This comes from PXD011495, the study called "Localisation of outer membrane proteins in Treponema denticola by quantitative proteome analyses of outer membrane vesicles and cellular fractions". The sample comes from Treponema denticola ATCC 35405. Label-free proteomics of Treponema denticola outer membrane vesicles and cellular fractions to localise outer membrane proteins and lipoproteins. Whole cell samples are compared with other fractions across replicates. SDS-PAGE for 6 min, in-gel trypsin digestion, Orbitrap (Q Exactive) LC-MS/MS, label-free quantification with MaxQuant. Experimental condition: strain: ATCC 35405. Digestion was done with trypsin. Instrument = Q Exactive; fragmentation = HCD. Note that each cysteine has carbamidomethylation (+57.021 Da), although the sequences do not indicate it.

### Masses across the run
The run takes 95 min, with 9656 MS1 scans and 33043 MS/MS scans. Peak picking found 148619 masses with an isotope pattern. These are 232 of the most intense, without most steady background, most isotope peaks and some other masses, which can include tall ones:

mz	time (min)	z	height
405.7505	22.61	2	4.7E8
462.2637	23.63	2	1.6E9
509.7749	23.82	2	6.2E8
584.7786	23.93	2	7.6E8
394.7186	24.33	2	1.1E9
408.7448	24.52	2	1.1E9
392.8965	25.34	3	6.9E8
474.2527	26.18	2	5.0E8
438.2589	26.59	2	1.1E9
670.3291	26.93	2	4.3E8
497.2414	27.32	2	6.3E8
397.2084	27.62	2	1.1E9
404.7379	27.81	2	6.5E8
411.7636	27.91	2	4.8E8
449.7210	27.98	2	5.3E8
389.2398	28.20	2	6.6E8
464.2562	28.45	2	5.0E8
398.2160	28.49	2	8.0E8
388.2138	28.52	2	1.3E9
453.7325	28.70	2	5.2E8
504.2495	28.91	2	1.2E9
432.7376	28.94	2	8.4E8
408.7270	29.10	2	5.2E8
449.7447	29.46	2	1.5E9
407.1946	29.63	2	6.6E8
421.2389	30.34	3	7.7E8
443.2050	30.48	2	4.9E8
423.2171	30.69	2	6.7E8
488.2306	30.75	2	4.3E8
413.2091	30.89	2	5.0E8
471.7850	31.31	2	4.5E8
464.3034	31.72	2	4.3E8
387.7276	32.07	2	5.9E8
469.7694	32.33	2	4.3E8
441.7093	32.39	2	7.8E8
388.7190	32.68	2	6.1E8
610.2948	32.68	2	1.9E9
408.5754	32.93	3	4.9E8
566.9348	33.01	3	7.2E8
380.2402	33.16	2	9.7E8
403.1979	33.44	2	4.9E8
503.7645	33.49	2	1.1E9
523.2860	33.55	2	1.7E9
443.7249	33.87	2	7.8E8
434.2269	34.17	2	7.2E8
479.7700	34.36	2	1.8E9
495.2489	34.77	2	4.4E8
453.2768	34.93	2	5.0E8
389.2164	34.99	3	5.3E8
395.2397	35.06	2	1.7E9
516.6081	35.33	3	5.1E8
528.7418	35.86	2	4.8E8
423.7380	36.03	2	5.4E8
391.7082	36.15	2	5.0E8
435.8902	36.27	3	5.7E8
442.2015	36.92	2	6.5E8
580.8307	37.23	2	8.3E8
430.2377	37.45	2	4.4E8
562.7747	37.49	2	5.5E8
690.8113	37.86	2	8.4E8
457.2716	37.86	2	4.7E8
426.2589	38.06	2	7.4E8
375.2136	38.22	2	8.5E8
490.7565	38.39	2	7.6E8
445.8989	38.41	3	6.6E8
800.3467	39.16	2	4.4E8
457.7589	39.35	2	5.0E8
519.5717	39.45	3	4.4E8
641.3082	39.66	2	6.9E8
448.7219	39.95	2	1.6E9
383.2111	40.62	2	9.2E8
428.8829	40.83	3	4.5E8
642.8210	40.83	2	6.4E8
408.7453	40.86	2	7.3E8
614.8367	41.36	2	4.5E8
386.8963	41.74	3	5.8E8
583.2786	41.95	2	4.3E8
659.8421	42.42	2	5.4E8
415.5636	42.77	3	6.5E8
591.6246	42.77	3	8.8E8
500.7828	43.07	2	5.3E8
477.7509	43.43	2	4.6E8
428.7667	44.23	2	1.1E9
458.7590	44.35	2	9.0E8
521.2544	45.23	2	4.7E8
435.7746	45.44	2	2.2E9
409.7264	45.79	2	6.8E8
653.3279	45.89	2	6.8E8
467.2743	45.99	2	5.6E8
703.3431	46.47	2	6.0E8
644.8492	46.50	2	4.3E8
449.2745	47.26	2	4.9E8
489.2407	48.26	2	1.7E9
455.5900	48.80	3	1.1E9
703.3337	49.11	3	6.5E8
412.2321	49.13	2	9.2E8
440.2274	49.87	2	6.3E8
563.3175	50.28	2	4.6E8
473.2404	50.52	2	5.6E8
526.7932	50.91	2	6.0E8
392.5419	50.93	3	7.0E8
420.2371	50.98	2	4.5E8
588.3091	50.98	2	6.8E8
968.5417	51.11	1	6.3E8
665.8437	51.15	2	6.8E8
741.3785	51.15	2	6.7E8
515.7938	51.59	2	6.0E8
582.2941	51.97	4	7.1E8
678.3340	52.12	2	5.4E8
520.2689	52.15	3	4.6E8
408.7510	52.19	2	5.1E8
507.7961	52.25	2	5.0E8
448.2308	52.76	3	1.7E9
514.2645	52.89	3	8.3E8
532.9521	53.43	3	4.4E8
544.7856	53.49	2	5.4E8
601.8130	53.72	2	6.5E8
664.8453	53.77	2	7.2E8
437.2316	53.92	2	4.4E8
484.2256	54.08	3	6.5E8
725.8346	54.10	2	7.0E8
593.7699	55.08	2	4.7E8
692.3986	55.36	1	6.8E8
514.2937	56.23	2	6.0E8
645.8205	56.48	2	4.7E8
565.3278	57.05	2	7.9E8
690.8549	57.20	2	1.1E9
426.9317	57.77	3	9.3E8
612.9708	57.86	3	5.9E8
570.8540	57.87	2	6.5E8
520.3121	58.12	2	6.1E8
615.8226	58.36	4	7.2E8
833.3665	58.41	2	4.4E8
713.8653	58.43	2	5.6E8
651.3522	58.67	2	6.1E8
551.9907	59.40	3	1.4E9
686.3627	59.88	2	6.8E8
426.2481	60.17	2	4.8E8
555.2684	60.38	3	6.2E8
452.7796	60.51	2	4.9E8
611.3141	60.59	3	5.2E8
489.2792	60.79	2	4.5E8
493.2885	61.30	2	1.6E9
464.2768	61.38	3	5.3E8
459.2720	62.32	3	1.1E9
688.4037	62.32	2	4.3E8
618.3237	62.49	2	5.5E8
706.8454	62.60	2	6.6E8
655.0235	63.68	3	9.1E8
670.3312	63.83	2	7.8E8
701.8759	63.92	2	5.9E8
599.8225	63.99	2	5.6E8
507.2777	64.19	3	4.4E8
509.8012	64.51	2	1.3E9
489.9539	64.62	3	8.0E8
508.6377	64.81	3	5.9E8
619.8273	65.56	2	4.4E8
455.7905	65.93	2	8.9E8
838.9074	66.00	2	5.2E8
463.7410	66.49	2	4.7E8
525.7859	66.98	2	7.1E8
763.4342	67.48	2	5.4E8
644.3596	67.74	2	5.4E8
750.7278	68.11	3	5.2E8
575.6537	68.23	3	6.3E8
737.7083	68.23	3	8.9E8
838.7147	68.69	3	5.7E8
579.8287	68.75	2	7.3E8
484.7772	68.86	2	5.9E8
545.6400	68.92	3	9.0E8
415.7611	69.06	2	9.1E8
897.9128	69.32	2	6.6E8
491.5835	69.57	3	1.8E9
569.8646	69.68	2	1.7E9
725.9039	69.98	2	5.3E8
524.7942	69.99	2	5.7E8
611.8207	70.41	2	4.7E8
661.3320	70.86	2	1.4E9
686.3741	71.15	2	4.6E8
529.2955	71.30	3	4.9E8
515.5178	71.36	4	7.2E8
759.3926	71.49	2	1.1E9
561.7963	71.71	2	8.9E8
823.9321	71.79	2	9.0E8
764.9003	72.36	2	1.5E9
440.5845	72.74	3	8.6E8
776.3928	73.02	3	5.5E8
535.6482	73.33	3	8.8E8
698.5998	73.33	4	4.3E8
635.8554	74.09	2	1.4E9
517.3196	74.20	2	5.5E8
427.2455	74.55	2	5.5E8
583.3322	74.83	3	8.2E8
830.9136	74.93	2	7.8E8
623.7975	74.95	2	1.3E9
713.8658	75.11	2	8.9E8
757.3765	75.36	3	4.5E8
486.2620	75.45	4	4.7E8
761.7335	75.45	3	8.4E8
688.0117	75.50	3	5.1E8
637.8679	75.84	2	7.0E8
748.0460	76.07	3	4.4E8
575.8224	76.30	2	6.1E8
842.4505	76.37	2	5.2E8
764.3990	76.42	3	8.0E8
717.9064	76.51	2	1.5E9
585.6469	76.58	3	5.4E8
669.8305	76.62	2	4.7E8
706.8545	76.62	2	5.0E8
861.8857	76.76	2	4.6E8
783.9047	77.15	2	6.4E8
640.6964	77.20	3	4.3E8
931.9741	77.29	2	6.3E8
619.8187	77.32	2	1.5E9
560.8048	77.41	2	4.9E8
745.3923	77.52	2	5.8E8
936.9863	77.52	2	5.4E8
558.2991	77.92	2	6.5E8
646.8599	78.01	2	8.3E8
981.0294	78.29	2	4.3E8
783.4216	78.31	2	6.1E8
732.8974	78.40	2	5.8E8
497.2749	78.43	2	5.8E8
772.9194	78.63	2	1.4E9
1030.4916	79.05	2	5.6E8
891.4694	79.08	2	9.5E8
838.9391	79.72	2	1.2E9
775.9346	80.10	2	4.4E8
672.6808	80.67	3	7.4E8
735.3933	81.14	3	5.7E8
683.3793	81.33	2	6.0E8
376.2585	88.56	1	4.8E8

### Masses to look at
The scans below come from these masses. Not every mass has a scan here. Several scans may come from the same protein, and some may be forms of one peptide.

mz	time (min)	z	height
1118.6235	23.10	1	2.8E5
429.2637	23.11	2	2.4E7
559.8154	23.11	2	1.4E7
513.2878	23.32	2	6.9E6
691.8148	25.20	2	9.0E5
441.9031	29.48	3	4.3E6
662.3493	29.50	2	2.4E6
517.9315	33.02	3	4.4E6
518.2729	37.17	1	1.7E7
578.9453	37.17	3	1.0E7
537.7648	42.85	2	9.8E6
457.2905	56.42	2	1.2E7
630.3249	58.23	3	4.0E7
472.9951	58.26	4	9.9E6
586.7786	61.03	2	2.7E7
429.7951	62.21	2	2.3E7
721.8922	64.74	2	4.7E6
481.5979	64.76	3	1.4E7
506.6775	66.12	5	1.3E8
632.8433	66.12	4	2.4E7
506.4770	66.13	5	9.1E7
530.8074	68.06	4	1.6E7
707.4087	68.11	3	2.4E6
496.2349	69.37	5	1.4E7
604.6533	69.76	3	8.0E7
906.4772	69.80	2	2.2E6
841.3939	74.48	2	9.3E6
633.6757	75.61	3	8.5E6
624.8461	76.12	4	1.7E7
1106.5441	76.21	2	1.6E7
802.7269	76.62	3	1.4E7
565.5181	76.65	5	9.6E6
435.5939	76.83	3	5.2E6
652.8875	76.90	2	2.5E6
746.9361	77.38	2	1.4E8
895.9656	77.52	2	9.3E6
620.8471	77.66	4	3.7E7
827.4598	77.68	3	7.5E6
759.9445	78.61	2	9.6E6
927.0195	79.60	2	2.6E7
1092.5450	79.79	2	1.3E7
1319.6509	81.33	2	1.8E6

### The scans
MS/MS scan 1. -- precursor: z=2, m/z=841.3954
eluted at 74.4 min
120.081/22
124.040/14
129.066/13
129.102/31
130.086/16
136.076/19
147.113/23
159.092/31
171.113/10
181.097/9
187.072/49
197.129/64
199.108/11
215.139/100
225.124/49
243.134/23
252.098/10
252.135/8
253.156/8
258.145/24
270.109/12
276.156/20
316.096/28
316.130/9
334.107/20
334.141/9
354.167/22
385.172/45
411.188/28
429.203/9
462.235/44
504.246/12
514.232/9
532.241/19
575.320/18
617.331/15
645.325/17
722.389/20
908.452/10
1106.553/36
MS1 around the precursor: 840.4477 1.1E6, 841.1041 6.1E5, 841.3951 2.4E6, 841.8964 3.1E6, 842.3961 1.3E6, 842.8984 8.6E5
What each peak is: 120.081: imm. F, 129.102: y1-H2O, 130.086: y1-NH3, 147.113: y1, 159.092: imm. W, 171.113: int. PT-CO, 181.097: int. PT-H2O, 187.072: int. EG, 199.108: int. PT, 215.139: a2, 225.124: b2-H2O, 243.134: b2, 258.145: y2-H2O, 276.156: y2, 316.096: int. EGM(ox)-H2O, 316.130: int. WE, 334.107: int. EGM(ox), 334.141: int. ADF, 354.167: b3-H2O, 385.172: int. PTAD, 411.188: b4-H2O, 429.203: b4, 462.235: y3, 532.241: int. PTADF, 575.320: y4, 645.325: int. PTADFL, 722.389: y5, 908.452: y7, 1106.553: y9
Sequence: EIEGM(ox)PTADFLWEK (0.99)
From: Fructose-bisphosphate aldolase class 1 (fda, Q73QV3)

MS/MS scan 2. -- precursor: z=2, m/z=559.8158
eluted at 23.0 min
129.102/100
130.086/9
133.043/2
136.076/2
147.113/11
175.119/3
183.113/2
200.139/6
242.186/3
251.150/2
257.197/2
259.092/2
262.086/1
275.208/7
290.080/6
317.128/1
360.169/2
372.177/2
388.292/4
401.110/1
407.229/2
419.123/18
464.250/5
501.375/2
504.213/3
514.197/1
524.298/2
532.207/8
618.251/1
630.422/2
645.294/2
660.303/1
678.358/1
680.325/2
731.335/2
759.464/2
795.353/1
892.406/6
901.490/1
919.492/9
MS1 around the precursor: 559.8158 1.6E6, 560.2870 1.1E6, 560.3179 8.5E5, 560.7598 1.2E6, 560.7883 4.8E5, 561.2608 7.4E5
What each peak is: 129.102: y1-H2O, 130.086: y1-NH3, 133.043: imm. C(cam), 147.113: y1, 183.113: b2-NH3, 200.139: b2, 257.197: y2-H2O, 275.208: y2, 360.169: b3, 372.177: int. EEI, 388.292: y3, 401.110: int. CEE-H2O, 419.123: int. CEE, 501.375: y4, 524.298: y8 2+, 532.207: int. CEEI, 618.251: b5, 630.422: y5, 731.335: b6, 759.464: y6, 919.492: y7
Sequence: AKCEEILKK (0.99)
From: Fructose-bisphosphate aldolase class 1 (fda, Q73QV3)

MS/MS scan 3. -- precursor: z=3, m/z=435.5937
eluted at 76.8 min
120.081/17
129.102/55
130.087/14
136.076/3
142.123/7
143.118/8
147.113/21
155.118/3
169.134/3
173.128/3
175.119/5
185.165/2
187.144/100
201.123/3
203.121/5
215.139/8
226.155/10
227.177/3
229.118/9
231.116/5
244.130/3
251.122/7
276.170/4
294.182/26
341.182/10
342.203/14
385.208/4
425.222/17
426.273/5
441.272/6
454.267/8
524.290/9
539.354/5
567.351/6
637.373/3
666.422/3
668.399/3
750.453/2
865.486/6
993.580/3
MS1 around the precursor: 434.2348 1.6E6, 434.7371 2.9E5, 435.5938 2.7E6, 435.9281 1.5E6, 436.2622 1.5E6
What each peak is: 120.081: imm. F, 129.102: y1-H2O, 130.087: y1-NH3, 147.113: y1, 187.144: a2, 201.123: int. DL-CO, 203.121: int. VM-CO, 215.139: b2, 226.155: int. PK, 227.177: int. LL, 229.118: int. DL, 231.116: int. VM, 244.130: int. KD, 276.170: y2-H2O, 294.182: y2, 341.182: int. PKD, 342.203: int. DLL, 425.222: y3, 441.272: int. DLLV, 454.267: int. LPKD, 524.290: y4, 567.351: int. PKDLL, 637.373: y5, 666.422: int. PKDLLV, 668.399: b6, 750.453: y6, 865.486: y7, 993.580: y8
Sequence: TLPKDLLVMFK (0.99)
From: Fructose-bisphosphate aldolase class 1 (fda, Q73QV3)

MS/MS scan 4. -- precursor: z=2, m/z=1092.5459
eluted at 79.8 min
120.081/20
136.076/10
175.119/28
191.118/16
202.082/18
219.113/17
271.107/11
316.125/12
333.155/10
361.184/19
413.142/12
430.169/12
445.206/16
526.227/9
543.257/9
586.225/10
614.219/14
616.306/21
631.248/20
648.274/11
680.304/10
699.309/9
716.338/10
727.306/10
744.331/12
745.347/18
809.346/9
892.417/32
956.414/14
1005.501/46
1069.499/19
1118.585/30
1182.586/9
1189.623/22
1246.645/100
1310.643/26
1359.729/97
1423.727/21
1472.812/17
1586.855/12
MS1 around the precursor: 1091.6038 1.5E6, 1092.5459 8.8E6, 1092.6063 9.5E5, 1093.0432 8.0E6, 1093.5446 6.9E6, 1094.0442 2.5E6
What each peak is: 120.081: imm. F, 175.119: y1, 191.118: a2, 219.113: b2, 316.125: int. NSN, 333.155: b3, 430.169: int. NSNN, 616.306: y5-CH4SO, 631.248: b6-NH3, 648.274: b6, 680.304: y5, 744.331: b7-NH3, 745.347: y6-CH4SO, 809.346: y6, 892.417: y7-CH4SO, 956.414: y7, 1005.501: y8-CH4SO, 1069.499: y8, 1118.585: y9-CH4SO, 1182.586: y9, 1189.623: y10-CH4SO, 1246.645: y11-CH4SO, 1310.643: y11, 1359.729: y12-CH4SO, 1423.727: y12, 1472.812: y13-CH4SO, 1586.855: y14-CH4SO
Sequence: AFNSNNILGAILFEQTM(ox)ER (0.99)
From: Fructose-bisphosphate aldolase class 1 (fda, Q73QV3)

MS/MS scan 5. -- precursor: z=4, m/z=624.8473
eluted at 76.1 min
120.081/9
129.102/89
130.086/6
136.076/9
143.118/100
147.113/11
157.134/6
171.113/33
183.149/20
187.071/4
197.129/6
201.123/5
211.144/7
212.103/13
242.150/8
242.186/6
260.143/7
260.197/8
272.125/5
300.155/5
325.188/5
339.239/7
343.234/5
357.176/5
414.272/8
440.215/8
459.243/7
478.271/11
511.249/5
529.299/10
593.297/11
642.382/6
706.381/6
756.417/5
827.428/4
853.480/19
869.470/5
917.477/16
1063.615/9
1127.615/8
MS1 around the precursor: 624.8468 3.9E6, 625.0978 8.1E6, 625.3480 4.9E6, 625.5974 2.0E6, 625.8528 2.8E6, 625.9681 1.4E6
What each peak is: 129.102: y1-H2O, 130.086: y1-NH3, 143.118: a2, 147.113: y1, 171.113: b2, 183.149: int. PI-CO, 187.071: int. AD, 211.144: int. PI, 212.103: int. PN, 242.150: b3, 242.186: y2-H2O, 260.143: int. MK, 260.197: y2, 272.125: int. DGV, 300.155: int. LAD, 325.188: int. IPN, 339.239: int. KPI, 343.234: y3-CH4SO, 357.176: b4, 414.272: y4-CH4SO, 440.215: int. PNLD, 459.243: y8 2+, 478.271: y4, 511.249: int. PNLDA, 529.299: y5-CH4SO, 593.297: y5, 642.382: y6-CH4SO, 706.381: y6, 853.480: y8-CH4SO, 869.470: b9, 917.477: y8, 1063.615: y10-CH4SO, 1127.615: y10
Sequence: GLADLKDGVQLMKPIPNLDAM(ox)LK (0.99)
From: Fructose-bisphosphate aldolase class 1 (fda, Q73QV3)

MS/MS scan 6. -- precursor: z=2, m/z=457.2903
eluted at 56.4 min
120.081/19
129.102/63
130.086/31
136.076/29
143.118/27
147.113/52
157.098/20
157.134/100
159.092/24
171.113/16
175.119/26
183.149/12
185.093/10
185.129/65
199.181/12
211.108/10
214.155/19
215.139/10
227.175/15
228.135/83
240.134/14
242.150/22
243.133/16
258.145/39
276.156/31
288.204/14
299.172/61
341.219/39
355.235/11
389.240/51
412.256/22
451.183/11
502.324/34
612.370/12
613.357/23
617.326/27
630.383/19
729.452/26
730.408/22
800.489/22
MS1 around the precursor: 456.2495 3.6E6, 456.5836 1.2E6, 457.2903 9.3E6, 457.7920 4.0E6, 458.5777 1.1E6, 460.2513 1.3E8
What each peak is: 129.102: y1-H2O, 130.086: y1-NH3, 143.118: int. AV-CO, 147.113: y1, 157.134: a2, 171.113: int. AV, 185.129: b2, 199.181: int. IL-CO, 214.155: int. QI-CO, 215.139: int. LE-CO, 227.175: int. IL, 228.135: int. VQ, 242.150: int. QI, 243.133: int. LE, 258.145: y2-H2O, 276.156: y2, 299.172: int. AVQ, 341.219: int. VQI, 355.235: int. QIL, 389.240: y3, 412.256: b4, 502.324: y4, 612.370: y5-H2O, 613.357: y5-NH3, 630.383: y5, 729.452: y6, 800.489: y7
Sequence: LAVQILEK (0.99)
From: Flagellar motor switch protein FliM (fliM, F7IW30)

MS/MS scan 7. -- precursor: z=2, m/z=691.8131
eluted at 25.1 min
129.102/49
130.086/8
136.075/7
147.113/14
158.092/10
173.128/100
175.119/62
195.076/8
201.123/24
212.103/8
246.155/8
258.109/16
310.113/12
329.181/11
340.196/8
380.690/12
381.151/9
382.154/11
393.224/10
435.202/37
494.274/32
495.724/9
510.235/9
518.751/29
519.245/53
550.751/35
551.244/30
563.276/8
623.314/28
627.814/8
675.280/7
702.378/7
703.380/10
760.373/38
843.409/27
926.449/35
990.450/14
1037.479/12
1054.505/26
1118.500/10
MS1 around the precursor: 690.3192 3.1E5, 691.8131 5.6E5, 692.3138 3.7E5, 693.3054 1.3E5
What each peak is: 158.092: y1-NH3, 173.128: a2, 175.119: y1, 201.123: b2, 246.155: y2, 329.181: b3, 380.690: y6 2+, 393.224: y3, 494.274: y4, 623.314: y5, 760.373: y6, 843.409: y7-CH4SO, 990.450: y8-CH4SO, 1118.500: y9-CH4SO
Sequence: TVQM(ox)M(ox)HETFAR (0.99)
From: Flagellar motor switch protein FliM (fliM, F7IW30)

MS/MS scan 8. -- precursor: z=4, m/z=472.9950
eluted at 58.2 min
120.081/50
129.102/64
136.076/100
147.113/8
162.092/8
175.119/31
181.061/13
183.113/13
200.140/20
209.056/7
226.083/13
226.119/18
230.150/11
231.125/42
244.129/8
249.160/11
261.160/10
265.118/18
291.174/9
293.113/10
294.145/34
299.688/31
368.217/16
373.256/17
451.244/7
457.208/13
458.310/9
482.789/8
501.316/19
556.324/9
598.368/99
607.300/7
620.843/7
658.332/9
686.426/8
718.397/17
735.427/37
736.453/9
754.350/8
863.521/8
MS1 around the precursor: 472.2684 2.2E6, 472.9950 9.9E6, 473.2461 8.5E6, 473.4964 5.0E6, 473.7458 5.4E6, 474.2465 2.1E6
What each peak is: 120.081: imm. F, 136.076: imm. Y, 175.119: y1, 226.083: b2-H2O, 226.119: int. PQ, 230.150: int. TK, 265.118: int. YE-CO, 291.174: y5-NH3 2+, 293.113: int. YE, 299.688: y5 2+, 368.217: y6 2+, 373.256: y3, 482.789: y8 2+, 501.316: y4, 556.324: y9 2+, 598.368: y5, 620.843: y10 2+, 718.397: y6-NH3, 735.427: y6, 863.521: y7
Sequence: ENLYEEFTKHPQVVR (0.99)
From: Fructose-bisphosphate aldolase class 1 (fda, Q73QV3)

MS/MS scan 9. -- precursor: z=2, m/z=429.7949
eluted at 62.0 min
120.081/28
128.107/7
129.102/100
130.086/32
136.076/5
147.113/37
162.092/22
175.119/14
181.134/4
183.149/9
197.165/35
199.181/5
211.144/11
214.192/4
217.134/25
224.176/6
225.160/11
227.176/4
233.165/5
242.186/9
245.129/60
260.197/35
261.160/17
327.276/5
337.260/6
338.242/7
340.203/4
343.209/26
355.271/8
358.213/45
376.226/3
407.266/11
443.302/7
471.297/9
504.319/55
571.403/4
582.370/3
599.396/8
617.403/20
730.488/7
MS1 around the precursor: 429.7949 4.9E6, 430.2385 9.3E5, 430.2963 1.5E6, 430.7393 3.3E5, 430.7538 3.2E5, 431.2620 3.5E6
What each peak is: 120.081: imm. F, 129.102: y1-H2O, 130.086: y1-NH3, 147.113: y1, 183.149: int. LP-CO, 199.181: int. IL-CO, 211.144: int. LP, 214.192: a2, 217.134: int. PF-CO, 224.176: b2-H2O, 225.160: b2-NH3, 227.176: int. IL, 233.165: int. FL-CO, 242.186: b2, 245.129: int. PF, 260.197: y2, 261.160: int. FL, 327.276: a3, 337.260: b3-H2O, 338.242: b3-NH3, 355.271: b3, 358.213: int. LPF, 407.266: y3, 471.297: int. ILPF, 504.319: y4, 582.370: b5-NH3, 599.396: b5, 617.403: y5, 730.488: y6
Sequence: KILPFLK (0.99)
From: Fructose-bisphosphate aldolase class 1 (fda, Q73QV3)

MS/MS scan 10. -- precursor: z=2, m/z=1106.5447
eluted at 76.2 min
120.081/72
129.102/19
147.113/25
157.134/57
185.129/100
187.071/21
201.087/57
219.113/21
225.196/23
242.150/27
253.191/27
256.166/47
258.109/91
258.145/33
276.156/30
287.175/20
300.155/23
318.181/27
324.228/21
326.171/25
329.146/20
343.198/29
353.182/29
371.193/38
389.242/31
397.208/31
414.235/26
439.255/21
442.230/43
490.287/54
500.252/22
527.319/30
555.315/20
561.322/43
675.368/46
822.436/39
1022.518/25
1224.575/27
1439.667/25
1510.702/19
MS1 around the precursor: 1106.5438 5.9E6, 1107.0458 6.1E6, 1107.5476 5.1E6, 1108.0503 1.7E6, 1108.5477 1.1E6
What each peak is: 120.081: imm. F, 129.102: y1-H2O, 147.113: y1, 157.134: a2, 185.129: b2, 187.071: int. EG, 201.087: int. AE, 219.113: int. FA, 256.166: b3, 258.109: int. AEG, 258.145: y2-H2O, 276.156: y2, 300.155: int. EGL, 318.181: int. GLF, 371.193: int. LAEG, 389.242: y3, 414.235: a5, 442.230: b5, 490.287: y4, 527.319: a6, 555.315: b6, 561.322: y5, 675.368: y6, 822.436: y7, 1022.518: y9, 1224.575: y11, 1439.667: y13, 1510.702: y14
Sequence: ALAEGLFASQSDAEFNATLEK (0.99)
From: Fructose-bisphosphate aldolase class 1 (fda, Q73QV3)

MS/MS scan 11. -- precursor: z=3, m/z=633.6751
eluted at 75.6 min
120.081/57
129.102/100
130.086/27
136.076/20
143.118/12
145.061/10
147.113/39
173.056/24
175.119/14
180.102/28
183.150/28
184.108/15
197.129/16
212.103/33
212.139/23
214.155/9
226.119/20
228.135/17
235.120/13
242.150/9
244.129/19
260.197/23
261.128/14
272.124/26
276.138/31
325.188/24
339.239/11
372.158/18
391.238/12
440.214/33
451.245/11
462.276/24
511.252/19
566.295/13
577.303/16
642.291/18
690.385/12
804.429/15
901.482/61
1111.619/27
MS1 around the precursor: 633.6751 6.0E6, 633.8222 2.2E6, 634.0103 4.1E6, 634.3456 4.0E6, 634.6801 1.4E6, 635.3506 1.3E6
What each peak is: 129.102: y1-H2O, 130.086: y1-NH3, 145.061: a2, 147.113: y1, 173.056: b2, 244.129: a3, 260.197: y2, 272.124: b3, 325.188: int. IPN, 339.239: int. KPI, 391.238: y3, 440.214: int. PNLD, 451.245: y8 2+, 462.276: y4, 511.252: int. PNLDA, 577.303: y5, 642.291: b6-H2O, 690.385: y6, 804.429: y7, 901.482: y8, 1111.619: y10
Sequence: DGVQLM(ox)KPIPNLDAMLK (0.99)
From: Fructose-bisphosphate aldolase class 1 (fda, Q73QV3)

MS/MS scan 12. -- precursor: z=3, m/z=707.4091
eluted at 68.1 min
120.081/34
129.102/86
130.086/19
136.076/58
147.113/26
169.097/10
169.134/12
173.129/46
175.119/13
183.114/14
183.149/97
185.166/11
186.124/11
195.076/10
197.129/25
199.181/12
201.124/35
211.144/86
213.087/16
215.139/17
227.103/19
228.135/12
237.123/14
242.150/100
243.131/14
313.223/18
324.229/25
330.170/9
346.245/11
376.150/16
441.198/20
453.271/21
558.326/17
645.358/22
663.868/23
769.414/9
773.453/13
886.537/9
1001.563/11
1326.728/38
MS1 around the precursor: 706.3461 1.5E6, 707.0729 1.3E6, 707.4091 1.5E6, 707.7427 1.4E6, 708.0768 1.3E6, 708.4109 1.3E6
What each peak is: 129.102: y1-H2O, 130.086: y1-NH3, 147.113: y1, 201.124: y2-NH3, 242.150: b3, 324.229: int. PII, 346.245: y3, 441.198: int. PEVD, 453.271: int. PIIE, 558.326: y5, 645.358: y6, 663.868: y12 2+, 773.453: y7, 886.537: y8, 1001.563: y9, 1326.728: y12
Sequence: AGLVPIIEPEVDIKSPDKAK at M+1 (0.90)
From: Fructose-bisphosphate aldolase class 1 (fda, Q73QV3)

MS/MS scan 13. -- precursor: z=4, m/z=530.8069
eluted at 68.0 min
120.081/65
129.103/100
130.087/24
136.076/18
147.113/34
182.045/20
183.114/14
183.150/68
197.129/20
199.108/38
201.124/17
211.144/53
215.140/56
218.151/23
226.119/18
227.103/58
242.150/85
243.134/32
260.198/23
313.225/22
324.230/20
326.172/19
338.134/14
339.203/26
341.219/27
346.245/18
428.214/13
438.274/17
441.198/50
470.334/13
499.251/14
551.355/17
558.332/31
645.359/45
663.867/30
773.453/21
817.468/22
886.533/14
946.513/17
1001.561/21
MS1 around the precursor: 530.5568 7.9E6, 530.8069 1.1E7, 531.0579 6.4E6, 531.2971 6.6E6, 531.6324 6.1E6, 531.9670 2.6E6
What each peak is: 129.103: y1-H2O, 130.087: y1-NH3, 147.113: y1, 201.124: y2-NH3, 218.151: y2, 242.150: b3, 313.225: a4, 324.230: int. PII, 326.172: int. PEV, 341.219: b4, 346.245: y3, 428.214: int. KSPD, 438.274: b5, 441.198: int. PEVD, 551.355: b6, 558.332: y5, 645.359: y6, 663.867: y12 2+, 773.453: y7, 886.533: y8, 1001.561: y9
Sequence: AGLVPIIEPEVDIKSPDKAK at M+1 (0.99)
From: Fructose-bisphosphate aldolase class 1 (fda, Q73QV3)

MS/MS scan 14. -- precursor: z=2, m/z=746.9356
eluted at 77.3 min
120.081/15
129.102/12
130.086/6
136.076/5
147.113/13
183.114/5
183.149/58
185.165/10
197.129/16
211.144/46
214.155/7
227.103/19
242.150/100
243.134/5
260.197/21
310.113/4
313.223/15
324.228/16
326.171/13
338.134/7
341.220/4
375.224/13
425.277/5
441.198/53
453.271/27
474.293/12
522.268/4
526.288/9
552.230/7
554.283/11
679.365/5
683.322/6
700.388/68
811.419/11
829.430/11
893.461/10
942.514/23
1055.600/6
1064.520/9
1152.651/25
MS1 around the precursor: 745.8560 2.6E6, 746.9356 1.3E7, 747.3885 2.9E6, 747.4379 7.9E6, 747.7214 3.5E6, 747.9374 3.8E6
What each peak is: 129.102: y1-H2O, 130.086: y1-NH3, 147.113: y1, 183.149: int. PI-CO, 197.129: int. VP, 211.144: int. PI, 214.155: a3, 227.103: int. EP, 242.150: b3, 243.134: int. IE, 260.197: y2, 313.223: a4, 324.228: int. PII, 326.171: int. PEV, 341.220: b4, 375.224: y3, 441.198: int. PEVD, 453.271: int. PIIE, 474.293: y4, 554.283: int. PEVDI, 679.365: int. PIIEPE, 700.388: y6, 811.419: y7-H2O, 829.430: y7, 942.514: y8, 1055.600: y9, 1152.651: y10
Sequence: AGLVPIIEPEVDIK (0.99)
From: Fructose-bisphosphate aldolase class 1 (fda, Q73QV3)

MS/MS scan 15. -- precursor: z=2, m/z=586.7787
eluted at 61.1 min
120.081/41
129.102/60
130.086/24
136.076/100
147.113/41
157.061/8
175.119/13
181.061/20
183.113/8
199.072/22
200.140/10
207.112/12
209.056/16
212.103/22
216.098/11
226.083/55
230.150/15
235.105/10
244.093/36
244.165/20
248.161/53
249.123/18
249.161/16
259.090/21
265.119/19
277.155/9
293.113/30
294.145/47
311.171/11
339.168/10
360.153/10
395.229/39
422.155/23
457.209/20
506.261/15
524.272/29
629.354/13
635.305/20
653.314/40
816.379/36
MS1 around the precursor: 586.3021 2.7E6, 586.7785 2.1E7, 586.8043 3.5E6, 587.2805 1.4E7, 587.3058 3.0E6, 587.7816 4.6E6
What each peak is: 120.081: imm. F, 129.102: y1-H2O, 130.086: y1-NH3, 136.076: imm. Y, 147.113: y1, 216.098: a2, 226.083: b2-H2O, 230.150: y2-H2O, 244.093: b2, 248.161: y2, 249.123: int. FT, 249.161: int. LY-CO, 265.119: int. YE-CO, 277.155: int. LY, 293.113: int. YE, 339.168: b3-H2O, 395.229: y3, 422.155: int. YEE, 506.261: y4-H2O, 524.272: y4, 635.305: y5-H2O, 653.314: y5, 816.379: y6
Sequence: ENLYEEFTK (0.99)
From: Fructose-bisphosphate aldolase class 1 (fda, Q73QV3)

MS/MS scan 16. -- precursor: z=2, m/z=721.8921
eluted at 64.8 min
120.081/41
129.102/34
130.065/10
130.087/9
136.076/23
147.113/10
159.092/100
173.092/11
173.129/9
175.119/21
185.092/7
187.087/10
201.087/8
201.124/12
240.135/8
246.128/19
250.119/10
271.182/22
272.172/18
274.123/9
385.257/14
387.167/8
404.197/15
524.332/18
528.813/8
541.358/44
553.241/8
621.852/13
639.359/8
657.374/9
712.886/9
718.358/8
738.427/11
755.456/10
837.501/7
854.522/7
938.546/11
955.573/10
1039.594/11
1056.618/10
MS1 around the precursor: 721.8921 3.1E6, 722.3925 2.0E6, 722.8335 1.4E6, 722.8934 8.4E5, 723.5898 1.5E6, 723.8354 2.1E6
What each peak is: 159.092: imm. W, 173.092: a2, 173.129: int. TV-CO, 175.119: y1, 201.087: b2, 201.124: int. TV, 272.172: y2, 387.167: b3, 524.332: y4-NH3, 528.813: y9 2+, 541.358: y4, 621.852: y10 2+, 639.359: y5-NH3, 657.374: y11 2+, 712.886: prec-H2O 2+, 738.427: y6-NH3, 755.456: y6, 837.501: y7-NH3, 854.522: y7, 938.546: y8-NH3, 955.573: y8, 1039.594: y9-NH3, 1056.618: y9
Sequence: EAWTTVVDLRPR (0.99)
From: Flagellar motor switch protein FliM (fliM, F7IW30)

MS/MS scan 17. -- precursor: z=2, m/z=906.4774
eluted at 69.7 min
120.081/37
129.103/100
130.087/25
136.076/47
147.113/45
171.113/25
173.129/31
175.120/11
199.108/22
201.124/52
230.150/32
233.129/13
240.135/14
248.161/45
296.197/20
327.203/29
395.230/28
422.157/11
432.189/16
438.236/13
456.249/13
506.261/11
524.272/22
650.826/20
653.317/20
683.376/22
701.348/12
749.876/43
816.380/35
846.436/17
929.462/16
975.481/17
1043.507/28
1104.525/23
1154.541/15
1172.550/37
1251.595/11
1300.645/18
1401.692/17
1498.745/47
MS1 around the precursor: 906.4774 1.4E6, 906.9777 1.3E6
Against scan 15, the neutral mass is about 639.40 Da heavier. Recurring here: that scan's y1, y2, y3, y4, y5 and y6.
What each peak is: 120.081: imm. F, 129.103: y1-H2O, 130.087: y1-NH3, 136.076: imm. Y, 147.113: y1, 171.113: int. PT-CO, 173.129: a2, 199.108: int. PT, 201.124: b2, 230.150: y2-H2O, 248.161: y2, 296.197: b3-H2O, 327.203: int. PTK, 395.230: y3, 422.157: int. YEE, 456.249: int. PTKE, 506.261: y4-H2O, 524.272: y4, 650.826: y10 2+, 653.317: y5, 683.376: int. PTKENL, 701.348: y11 2+, 749.876: y12 2+, 816.380: y6, 929.462: y7, 1043.507: y8, 1154.541: y9-H2O, 1172.550: y9, 1300.645: y10, 1401.692: y11, 1498.745: y12
Sequence: LSIPTKENLYEEFTK (0.99)
From: Fructose-bisphosphate aldolase class 1 (fda, Q73QV3)

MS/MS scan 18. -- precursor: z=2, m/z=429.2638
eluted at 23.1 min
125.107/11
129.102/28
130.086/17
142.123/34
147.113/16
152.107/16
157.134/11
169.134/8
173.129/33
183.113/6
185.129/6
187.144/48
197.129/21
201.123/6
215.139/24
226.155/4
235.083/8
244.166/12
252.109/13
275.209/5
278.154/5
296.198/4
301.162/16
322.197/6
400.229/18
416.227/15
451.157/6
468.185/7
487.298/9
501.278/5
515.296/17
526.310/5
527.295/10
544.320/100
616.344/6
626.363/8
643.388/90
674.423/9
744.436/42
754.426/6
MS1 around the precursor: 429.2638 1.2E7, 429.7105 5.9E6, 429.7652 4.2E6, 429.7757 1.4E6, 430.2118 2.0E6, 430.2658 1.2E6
What each peak is: 129.102: y1-H2O, 130.086: y1-NH3, 147.113: y1, 173.129: int. TV-CO, 183.113: int. TV-H2O, 187.144: a2, 197.129: b2-H2O, 201.123: int. TV, 215.139: b2, 226.155: y2-H2O, 244.166: y2, 296.198: b3-H2O, 301.162: int. GSR, 322.197: y6 2+, 400.229: int. VGSR, 487.298: y4, 526.310: y5-H2O, 527.295: y5-NH3, 544.320: y5, 626.363: y6-NH3, 643.388: y6, 744.436: y7
Sequence: LTVGSRPK (0.99)
From: Flagellar motor switch protein FliM (fliM, F7IW30)

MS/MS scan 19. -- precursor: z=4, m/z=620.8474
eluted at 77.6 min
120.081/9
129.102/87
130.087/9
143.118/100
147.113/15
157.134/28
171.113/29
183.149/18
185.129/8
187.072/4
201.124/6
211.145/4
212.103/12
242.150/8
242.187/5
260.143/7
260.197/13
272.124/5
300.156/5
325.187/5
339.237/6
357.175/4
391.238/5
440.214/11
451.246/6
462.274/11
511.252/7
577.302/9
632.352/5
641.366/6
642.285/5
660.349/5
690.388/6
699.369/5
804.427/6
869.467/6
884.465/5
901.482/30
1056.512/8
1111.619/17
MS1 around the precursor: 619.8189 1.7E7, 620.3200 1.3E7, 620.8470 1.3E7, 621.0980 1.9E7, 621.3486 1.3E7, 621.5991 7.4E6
Compared with scan 5, the neutral mass is about 16.00 Da lighter. Shared peaks include that scan's b2, b3, b4, b9, y1 and y2. Moved by the same mass, divided by the ion's charge: scan 5's y4 to 462.274, y5 to 577.302, y6 to 690.388, y8 to 901.482, y8 2+ to 451.246.
What each peak is: 129.102: y1-H2O, 130.087: y1-NH3, 143.118: a2, 147.113: y1, 157.134: int. LA-CO, 171.113: b2, 183.149: int. PI-CO, 185.129: int. LA, 187.072: int. AD, 211.145: int. PI, 212.103: int. PN, 242.150: b3, 242.187: y2-H2O, 260.143: int. MK, 260.197: y2, 272.124: int. DGV, 300.156: int. LAD, 325.187: int. IPN, 339.237: int. KPI, 357.175: b4, 391.238: y3, 440.214: int. PNLD, 451.246: y8 2+, 462.274: y4, 511.252: int. PNLDA, 577.302: y5, 690.388: y6, 804.427: y7, 869.467: b9, 901.482: y8, 1111.619: y10
Sequence: GLADLKDGVQLMKPIPNLDAMLK (0.99)
From: Fructose-bisphosphate aldolase class 1 (fda, Q73QV3)

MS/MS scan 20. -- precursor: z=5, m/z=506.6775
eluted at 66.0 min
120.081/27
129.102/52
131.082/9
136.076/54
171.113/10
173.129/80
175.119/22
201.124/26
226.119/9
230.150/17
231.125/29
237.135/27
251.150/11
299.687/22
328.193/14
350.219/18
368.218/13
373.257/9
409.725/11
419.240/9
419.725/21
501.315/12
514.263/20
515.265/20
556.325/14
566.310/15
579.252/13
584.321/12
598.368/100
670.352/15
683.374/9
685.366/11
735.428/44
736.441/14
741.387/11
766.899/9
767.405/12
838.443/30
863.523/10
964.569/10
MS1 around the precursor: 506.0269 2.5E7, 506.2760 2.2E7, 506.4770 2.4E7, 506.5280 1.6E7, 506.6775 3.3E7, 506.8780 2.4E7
What each peak is: 120.081: imm. F, 136.076: imm. Y, 173.129: a2, 175.119: y1, 201.124: b2, 226.119: int. PQ, 230.150: int. TK, 299.687: y5 2+, 368.218: y6 2+, 373.257: y3, 501.315: y4, 556.325: y9 2+, 598.368: y5, 683.374: int. PTKENL, 685.366: y11 2+, 735.428: y6, 766.899: y12 2+, 767.405: y12 2+ isotope, 863.523: y7, 964.569: y8
Sequence: LSIPTKENLYEEFTKHPQVVR at M+1 (0.98)
From: Fructose-bisphosphate aldolase class 1 (fda, Q73QV3)

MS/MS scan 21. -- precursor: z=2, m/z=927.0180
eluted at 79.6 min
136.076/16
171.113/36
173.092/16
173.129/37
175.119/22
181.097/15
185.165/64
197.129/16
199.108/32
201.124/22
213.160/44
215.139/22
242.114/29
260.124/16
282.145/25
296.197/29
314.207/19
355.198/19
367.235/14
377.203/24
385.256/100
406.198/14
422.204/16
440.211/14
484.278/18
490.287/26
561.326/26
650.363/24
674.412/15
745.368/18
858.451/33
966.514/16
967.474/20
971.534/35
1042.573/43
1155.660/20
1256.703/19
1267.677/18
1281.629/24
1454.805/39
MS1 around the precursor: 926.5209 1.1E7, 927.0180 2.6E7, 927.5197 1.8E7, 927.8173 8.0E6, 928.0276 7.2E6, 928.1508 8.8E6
What each peak is: 173.129: a2, 175.119: y1, 201.124: b2, 385.256: y3, 484.278: int. PTTLA, 745.368: y6, 858.451: y7, 971.534: y8, 1042.573: y9, 1155.660: y10, 1256.703: y11, 1454.805: y13
Sequence: SIPTPTTLAIINMDPLR (0.99)
From: Flagellar motor switch protein FliM (fliM, F7IW30)

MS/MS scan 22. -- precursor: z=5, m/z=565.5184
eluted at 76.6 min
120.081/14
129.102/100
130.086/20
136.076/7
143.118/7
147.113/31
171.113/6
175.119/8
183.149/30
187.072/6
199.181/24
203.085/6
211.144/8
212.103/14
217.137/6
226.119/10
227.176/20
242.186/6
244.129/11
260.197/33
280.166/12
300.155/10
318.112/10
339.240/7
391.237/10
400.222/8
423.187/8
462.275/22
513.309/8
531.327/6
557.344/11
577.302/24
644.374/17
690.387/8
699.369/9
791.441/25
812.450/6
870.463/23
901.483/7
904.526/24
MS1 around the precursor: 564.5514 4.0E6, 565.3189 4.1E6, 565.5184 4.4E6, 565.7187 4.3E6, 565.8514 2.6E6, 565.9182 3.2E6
What each peak is: 129.102: y1-H2O, 130.086: y1-NH3, 147.113: y1, 242.186: y2-H2O, 260.197: y2, 300.155: int. LAD, 318.112: int. DAM, 339.240: int. KPI, 391.237: y3, 400.222: b4, 462.275: y4, 513.309: b5, 577.302: y5, 690.387: y6, 699.369: b7, 812.450: b8, 901.483: y8
Sequence: VDKGLADLKDGVQLMKPIPNLDAMLK at M+1 (0.90)
From: Fructose-bisphosphate aldolase class 1 (fda, Q73QV3)

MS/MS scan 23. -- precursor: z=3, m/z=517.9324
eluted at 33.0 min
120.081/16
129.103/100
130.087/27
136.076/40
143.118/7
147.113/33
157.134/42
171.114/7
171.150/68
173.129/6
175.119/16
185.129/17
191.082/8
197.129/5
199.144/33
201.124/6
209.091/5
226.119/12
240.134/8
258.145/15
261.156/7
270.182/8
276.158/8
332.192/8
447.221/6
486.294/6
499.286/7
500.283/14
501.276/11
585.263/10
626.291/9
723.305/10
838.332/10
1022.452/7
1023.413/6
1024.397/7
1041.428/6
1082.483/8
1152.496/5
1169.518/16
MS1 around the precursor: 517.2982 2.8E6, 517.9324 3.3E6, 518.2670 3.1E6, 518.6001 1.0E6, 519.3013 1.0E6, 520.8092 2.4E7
What each peak is: 129.103: y1-H2O, 130.087: y1-NH3, 136.076: imm. Y, 143.118: int. VA-CO, 147.113: y1, 157.134: int. AL-CO, 171.114: int. VA, 171.150: a2, 173.129: int. LS-CO, 185.129: int. AL, 199.144: b2, 201.124: int. LS, 240.134: int. LSG-H2O, 258.145: int. LSG, 261.156: y2, 270.182: b3, 332.192: y3, 447.221: y4, 585.263: y11 2+, 1082.483: y10, 1152.496: y11-NH3, 1169.518: y11
Sequence: VVALSGGYSRDDANK (0.99)
From: Fructose-bisphosphate aldolase class 1 (fda, Q73QV3)

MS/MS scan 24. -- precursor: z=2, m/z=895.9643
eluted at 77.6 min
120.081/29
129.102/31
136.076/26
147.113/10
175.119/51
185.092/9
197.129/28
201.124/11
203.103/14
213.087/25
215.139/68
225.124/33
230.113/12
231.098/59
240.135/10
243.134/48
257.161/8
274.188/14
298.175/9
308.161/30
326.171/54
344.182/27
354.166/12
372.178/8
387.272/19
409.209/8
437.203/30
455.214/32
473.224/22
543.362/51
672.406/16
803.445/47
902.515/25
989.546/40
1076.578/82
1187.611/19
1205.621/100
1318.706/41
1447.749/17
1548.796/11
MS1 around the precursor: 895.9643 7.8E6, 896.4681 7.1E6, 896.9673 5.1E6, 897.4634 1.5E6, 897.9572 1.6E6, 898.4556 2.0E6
What each peak is: 175.119: y1, 203.103: int. TE-CO, 213.087: int. TE-H2O, 215.139: a2, 225.124: b2-H2O, 231.098: int. TE, 243.134: b2, 257.161: y2-NH3, 274.188: y2, 326.171: b3-H2O, 344.182: b3, 354.166: int. EIE-H2O, 372.178: int. EIE, 387.272: y3, 455.214: b4-H2O, 473.224: b4, 543.362: y5, 672.406: y6, 803.445: y7, 902.515: y8, 989.546: y9, 1076.578: y10, 1187.611: y11-H2O, 1205.621: y11, 1318.706: y12, 1447.749: y13, 1548.796: y14
Sequence: ELTEIESSVMEGVIVR (0.99)
From: Flagellar motor switch protein FliM (fliM, F7IW30)

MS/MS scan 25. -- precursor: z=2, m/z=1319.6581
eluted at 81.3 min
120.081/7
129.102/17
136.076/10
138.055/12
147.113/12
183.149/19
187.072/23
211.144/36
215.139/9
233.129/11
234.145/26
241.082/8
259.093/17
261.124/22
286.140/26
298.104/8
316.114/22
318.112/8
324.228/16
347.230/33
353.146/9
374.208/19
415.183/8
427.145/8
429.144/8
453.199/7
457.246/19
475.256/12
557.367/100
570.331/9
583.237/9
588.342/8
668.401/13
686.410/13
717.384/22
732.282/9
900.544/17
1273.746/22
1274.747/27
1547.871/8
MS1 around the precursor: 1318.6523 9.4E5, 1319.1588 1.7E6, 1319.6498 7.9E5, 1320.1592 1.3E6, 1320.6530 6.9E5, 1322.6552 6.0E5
What each peak is: 129.102: a2, 136.076: imm. Y, 147.113: y1, 183.149: int. LP-CO, 187.072: int. GE, 211.144: int. LP, 215.139: int. IT, 233.129: int. PY-CO, 234.145: y2, 241.082: int. EE-H2O, 259.093: int. EE, 261.124: int. PY, 286.140: b3, 298.104: int. GEE-H2O, 316.114: int. GEE, 318.112: int. EGM, 324.228: int. PII, 347.230: y3, 374.208: int. LPY, 415.183: b4, 475.256: int. PYIT, 557.367: y5, 583.237: b6-H2O, 588.342: int. PYITL, 668.401: y6-H2O, 686.410: y6, 717.384: int. PYITLE, 732.282: b7, 900.544: y8, 1273.746: y11, 1274.747: y11 isotope
Sequence: VGEEEGMMNICLPYITLEPIISK at M+2 (0.85); or another sequence or form (0.15)
From: Flagellar motor switch protein FliM (fliM, F7IW30)

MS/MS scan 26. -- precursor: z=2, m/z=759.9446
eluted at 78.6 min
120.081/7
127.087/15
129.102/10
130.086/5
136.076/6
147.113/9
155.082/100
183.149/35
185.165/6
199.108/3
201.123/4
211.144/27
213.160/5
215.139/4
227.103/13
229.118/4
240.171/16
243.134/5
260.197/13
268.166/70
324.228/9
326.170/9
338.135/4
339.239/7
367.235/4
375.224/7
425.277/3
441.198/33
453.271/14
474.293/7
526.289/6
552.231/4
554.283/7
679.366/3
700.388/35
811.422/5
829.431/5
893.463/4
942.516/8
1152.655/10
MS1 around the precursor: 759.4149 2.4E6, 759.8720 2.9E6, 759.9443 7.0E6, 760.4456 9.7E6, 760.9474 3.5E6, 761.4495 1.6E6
Relative to scan 14, this peptide measures about 26.02 Da heavier. The peaks in common include that scan's y1, y2, y3, y4, y6, y7, y8 and y10. Shifted by that mass: scan 14's b3 to 268.166, b4 to 367.235.
What each peak is: 127.087: a2, 129.102: y1-H2O, 130.086: y1-NH3, 147.113: y1, 155.082: b2, 183.149: int. PI-CO, 185.165: int. LV-CO, 199.108: int. EP-CO, 201.123: int. EV-CO, 211.144: int. PI, 213.160: int. LV, 215.139: int. IE-CO, 227.103: int. EP, 229.118: int. EV, 240.171: a3, 243.134: int. IE, 260.197: y2, 268.166: b3, 324.228: int. PII, 326.170: int. PEV, 339.239: a4, 367.235: b4, 375.224: y3, 441.198: int. PEVD, 453.271: int. PIIE, 474.293: y4, 554.283: int. PEVDI, 679.366: int. PIIEPE, 700.388: y6, 811.422: y7-H2O, 829.431: y7, 942.516: y8, 1152.655: y10
Sequence: (+26)-AGLVPIIEPEVDIK (0.90)
From: Fructose-bisphosphate aldolase class 1 (fda, Q73QV3)

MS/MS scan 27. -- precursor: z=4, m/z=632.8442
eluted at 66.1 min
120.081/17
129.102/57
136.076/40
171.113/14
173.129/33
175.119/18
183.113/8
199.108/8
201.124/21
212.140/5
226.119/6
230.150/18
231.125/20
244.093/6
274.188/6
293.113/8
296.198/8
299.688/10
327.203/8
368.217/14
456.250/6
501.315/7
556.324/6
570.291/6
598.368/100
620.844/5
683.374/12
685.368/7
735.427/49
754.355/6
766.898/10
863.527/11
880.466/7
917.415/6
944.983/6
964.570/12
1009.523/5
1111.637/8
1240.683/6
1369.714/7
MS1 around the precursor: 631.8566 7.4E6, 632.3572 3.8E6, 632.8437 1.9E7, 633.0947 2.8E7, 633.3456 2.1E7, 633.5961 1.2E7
Against scan 8, the neutral mass is about 639.40 Da heavier. The peaks in common include scan 8's y4, y5, y5 2+, y6, y6 2+, y7, y9 2+ and y10 2+.
What each peak is: 120.081: imm. F, 136.076: imm. Y, 171.113: int. PT-CO, 173.129: a2, 175.119: y1, 183.113: b2-H2O, 199.108: int. PT, 201.124: b2, 212.140: int. TK-H2O, 226.119: int. PQ, 230.150: int. TK, 244.093: int. EN, 274.188: y2, 293.113: int. YE, 296.198: b3-H2O, 299.688: y5 2+, 327.203: int. PTK, 368.217: y6 2+, 501.315: y4, 556.324: y9 2+, 570.291: int. PTKEN, 598.368: y5, 620.844: y10 2+, 683.374: int. PTKENL, 685.368: y11 2+, 735.427: y6, 766.898: y12 2+, 863.527: y7, 880.466: y14 2+, 944.983: y15 2+, 964.570: y8, 1111.637: y9, 1240.683: y10, 1369.714: y11
Sequence: LSIPTKENLYEEFTKHPQVVR (0.99)
From: Fructose-bisphosphate aldolase class 1 (fda, Q73QV3)

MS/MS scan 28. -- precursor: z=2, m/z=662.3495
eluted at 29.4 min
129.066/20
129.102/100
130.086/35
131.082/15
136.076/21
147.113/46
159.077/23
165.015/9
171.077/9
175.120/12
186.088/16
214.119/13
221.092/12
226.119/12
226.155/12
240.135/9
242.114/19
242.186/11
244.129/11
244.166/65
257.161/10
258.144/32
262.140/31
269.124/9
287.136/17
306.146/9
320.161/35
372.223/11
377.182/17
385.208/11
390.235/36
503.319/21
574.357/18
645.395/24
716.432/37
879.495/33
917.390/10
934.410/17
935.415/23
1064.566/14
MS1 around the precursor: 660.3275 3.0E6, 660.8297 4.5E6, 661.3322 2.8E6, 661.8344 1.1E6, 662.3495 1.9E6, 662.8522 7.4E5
What each peak is: 129.102: y1-H2O, 130.086: y1-NH3, 131.082: a2, 136.076: imm. Y, 147.113: y1, 159.077: b2, 186.088: int. GQ, 214.119: int. AAA, 242.114: b3-H2O, 242.186: int. IK, 244.129: y2-H2O, 262.140: y2, 269.124: int. TGQ-H2O, 287.136: int. TGQ, 306.146: int. YAA, 372.223: y3-H2O, 377.182: int. YAAA, 390.235: y3, 503.319: y4, 574.357: y5, 645.395: y6, 716.432: y7, 879.495: y8, 1064.566: y10
Sequence: ASTGQYAAAIKDK (0.99)
From: Flagellar motor switch protein FliM (fliM, F7IW30)

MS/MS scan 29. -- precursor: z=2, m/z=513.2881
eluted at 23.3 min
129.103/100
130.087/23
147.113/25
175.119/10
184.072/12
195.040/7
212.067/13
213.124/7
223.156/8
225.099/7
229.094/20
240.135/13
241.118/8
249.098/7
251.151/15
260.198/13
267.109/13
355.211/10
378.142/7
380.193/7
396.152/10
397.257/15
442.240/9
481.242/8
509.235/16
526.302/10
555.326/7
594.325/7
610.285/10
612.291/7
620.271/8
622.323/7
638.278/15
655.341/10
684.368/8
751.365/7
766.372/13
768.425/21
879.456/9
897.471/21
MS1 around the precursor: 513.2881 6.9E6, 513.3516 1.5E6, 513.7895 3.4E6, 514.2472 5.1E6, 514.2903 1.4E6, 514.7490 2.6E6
What each peak is: 129.103: y1-H2O, 130.087: y1-NH3, 147.113: y1, 240.135: b2-H2O, 241.118: b2-NH3, 260.198: y2, 378.142: int. EEH-H2O, 380.193: int. EHL, 396.152: int. EEH, 397.257: y3, 509.235: int. LEEH, 526.302: y4, 612.291: b5-NH3, 655.341: y5, 766.372: b6, 768.425: y6, 879.456: b7, 897.471: y7
Sequence: KELEEHLK (0.99)
From: Fructose-bisphosphate aldolase class 1 (fda, Q73QV3)

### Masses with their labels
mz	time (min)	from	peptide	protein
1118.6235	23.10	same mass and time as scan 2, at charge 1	AKCEEILKK	fda
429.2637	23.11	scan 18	LTVGSRPK	fliM
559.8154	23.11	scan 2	AKCEEILKK	fda
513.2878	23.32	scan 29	KELEEHLK	fda
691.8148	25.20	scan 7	TVQM(ox)M(ox)HETFAR	fliM
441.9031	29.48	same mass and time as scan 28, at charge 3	ASTGQYAAAIKDK	fliM
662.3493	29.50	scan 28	ASTGQYAAAIKDK	fliM
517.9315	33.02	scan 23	VVALSGGYSRDDANK	fda
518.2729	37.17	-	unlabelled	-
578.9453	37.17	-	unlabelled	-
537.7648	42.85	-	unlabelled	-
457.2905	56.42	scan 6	LAVQILEK	fliM
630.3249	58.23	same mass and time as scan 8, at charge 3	ENLYEEFTKHPQVVR	fda
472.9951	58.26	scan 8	ENLYEEFTKHPQVVR	fda
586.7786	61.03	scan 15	ENLYEEFTK	fda
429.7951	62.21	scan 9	KILPFLK	fda
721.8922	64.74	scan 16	EAWTTVVDLRPR	fliM
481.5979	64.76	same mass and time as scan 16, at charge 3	EAWTTVVDLRPR	fliM
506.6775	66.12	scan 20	LSIPTKENLYEEFTKHPQVVR at M+1	fda
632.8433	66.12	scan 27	LSIPTKENLYEEFTKHPQVVR	fda
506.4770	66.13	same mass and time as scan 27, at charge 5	LSIPTKENLYEEFTKHPQVVR	fda
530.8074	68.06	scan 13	AGLVPIIEPEVDIKSPDKAK at M+1	fda
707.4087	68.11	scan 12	AGLVPIIEPEVDIKSPDKAK at M+1	fda
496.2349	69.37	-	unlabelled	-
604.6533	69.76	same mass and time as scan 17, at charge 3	LSIPTKENLYEEFTK	fda
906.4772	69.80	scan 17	LSIPTKENLYEEFTK	fda
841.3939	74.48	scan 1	EIEGM(ox)PTADFLWEK	fda
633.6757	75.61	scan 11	DGVQLM(ox)KPIPNLDAMLK	fda
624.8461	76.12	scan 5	GLADLKDGVQLMKPIPNLDAM(ox)LK	fda
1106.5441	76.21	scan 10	ALAEGLFASQSDAEFNATLEK	fda
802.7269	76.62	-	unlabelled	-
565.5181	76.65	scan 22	VDKGLADLKDGVQLMKPIPNLDAMLK at M+1	fda
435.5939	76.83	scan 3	TLPKDLLVMFK	fda
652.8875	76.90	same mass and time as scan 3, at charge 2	TLPKDLLVMFK	fda
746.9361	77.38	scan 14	AGLVPIIEPEVDIK	fda
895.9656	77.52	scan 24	ELTEIESSVMEGVIVR	fliM
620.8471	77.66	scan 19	GLADLKDGVQLMKPIPNLDAMLK	fda
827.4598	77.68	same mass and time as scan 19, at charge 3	GLADLKDGVQLMKPIPNLDAMLK	fda
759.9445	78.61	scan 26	(+26)-AGLVPIIEPEVDIK	fda
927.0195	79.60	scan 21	SIPTPTTLAIINMDPLR	fliM
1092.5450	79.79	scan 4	AFNSNNILGAILFEQTM(ox)ER	fda
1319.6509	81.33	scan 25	VGEEEGMMNICLPYITLEPIISK at M+2	fliM

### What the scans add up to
- Scans 1, 2, 3, 4, 5, 8, 9, 10, 11, 12, 13, 14, 15, 17, 19, 20, 22, 23, 26, 27 and 29: 17 peptides of Fructose-bisphosphate aldolase class 1 (fda, Q73QV3). These scans cover residues 62-94, 96-128, 169-249 and 264-284 of its 295 residues.
- Scans 6, 7, 16, 18, 21, 24, 25 and 28: 8 peptides of Flagellar motor switch protein FliM (fliM, F7IW30). These scans cover residues 54-64, 96-112, 144-159, 166-177, 206-228, 241-253, 297-304 and 316-323 of its 344 residues.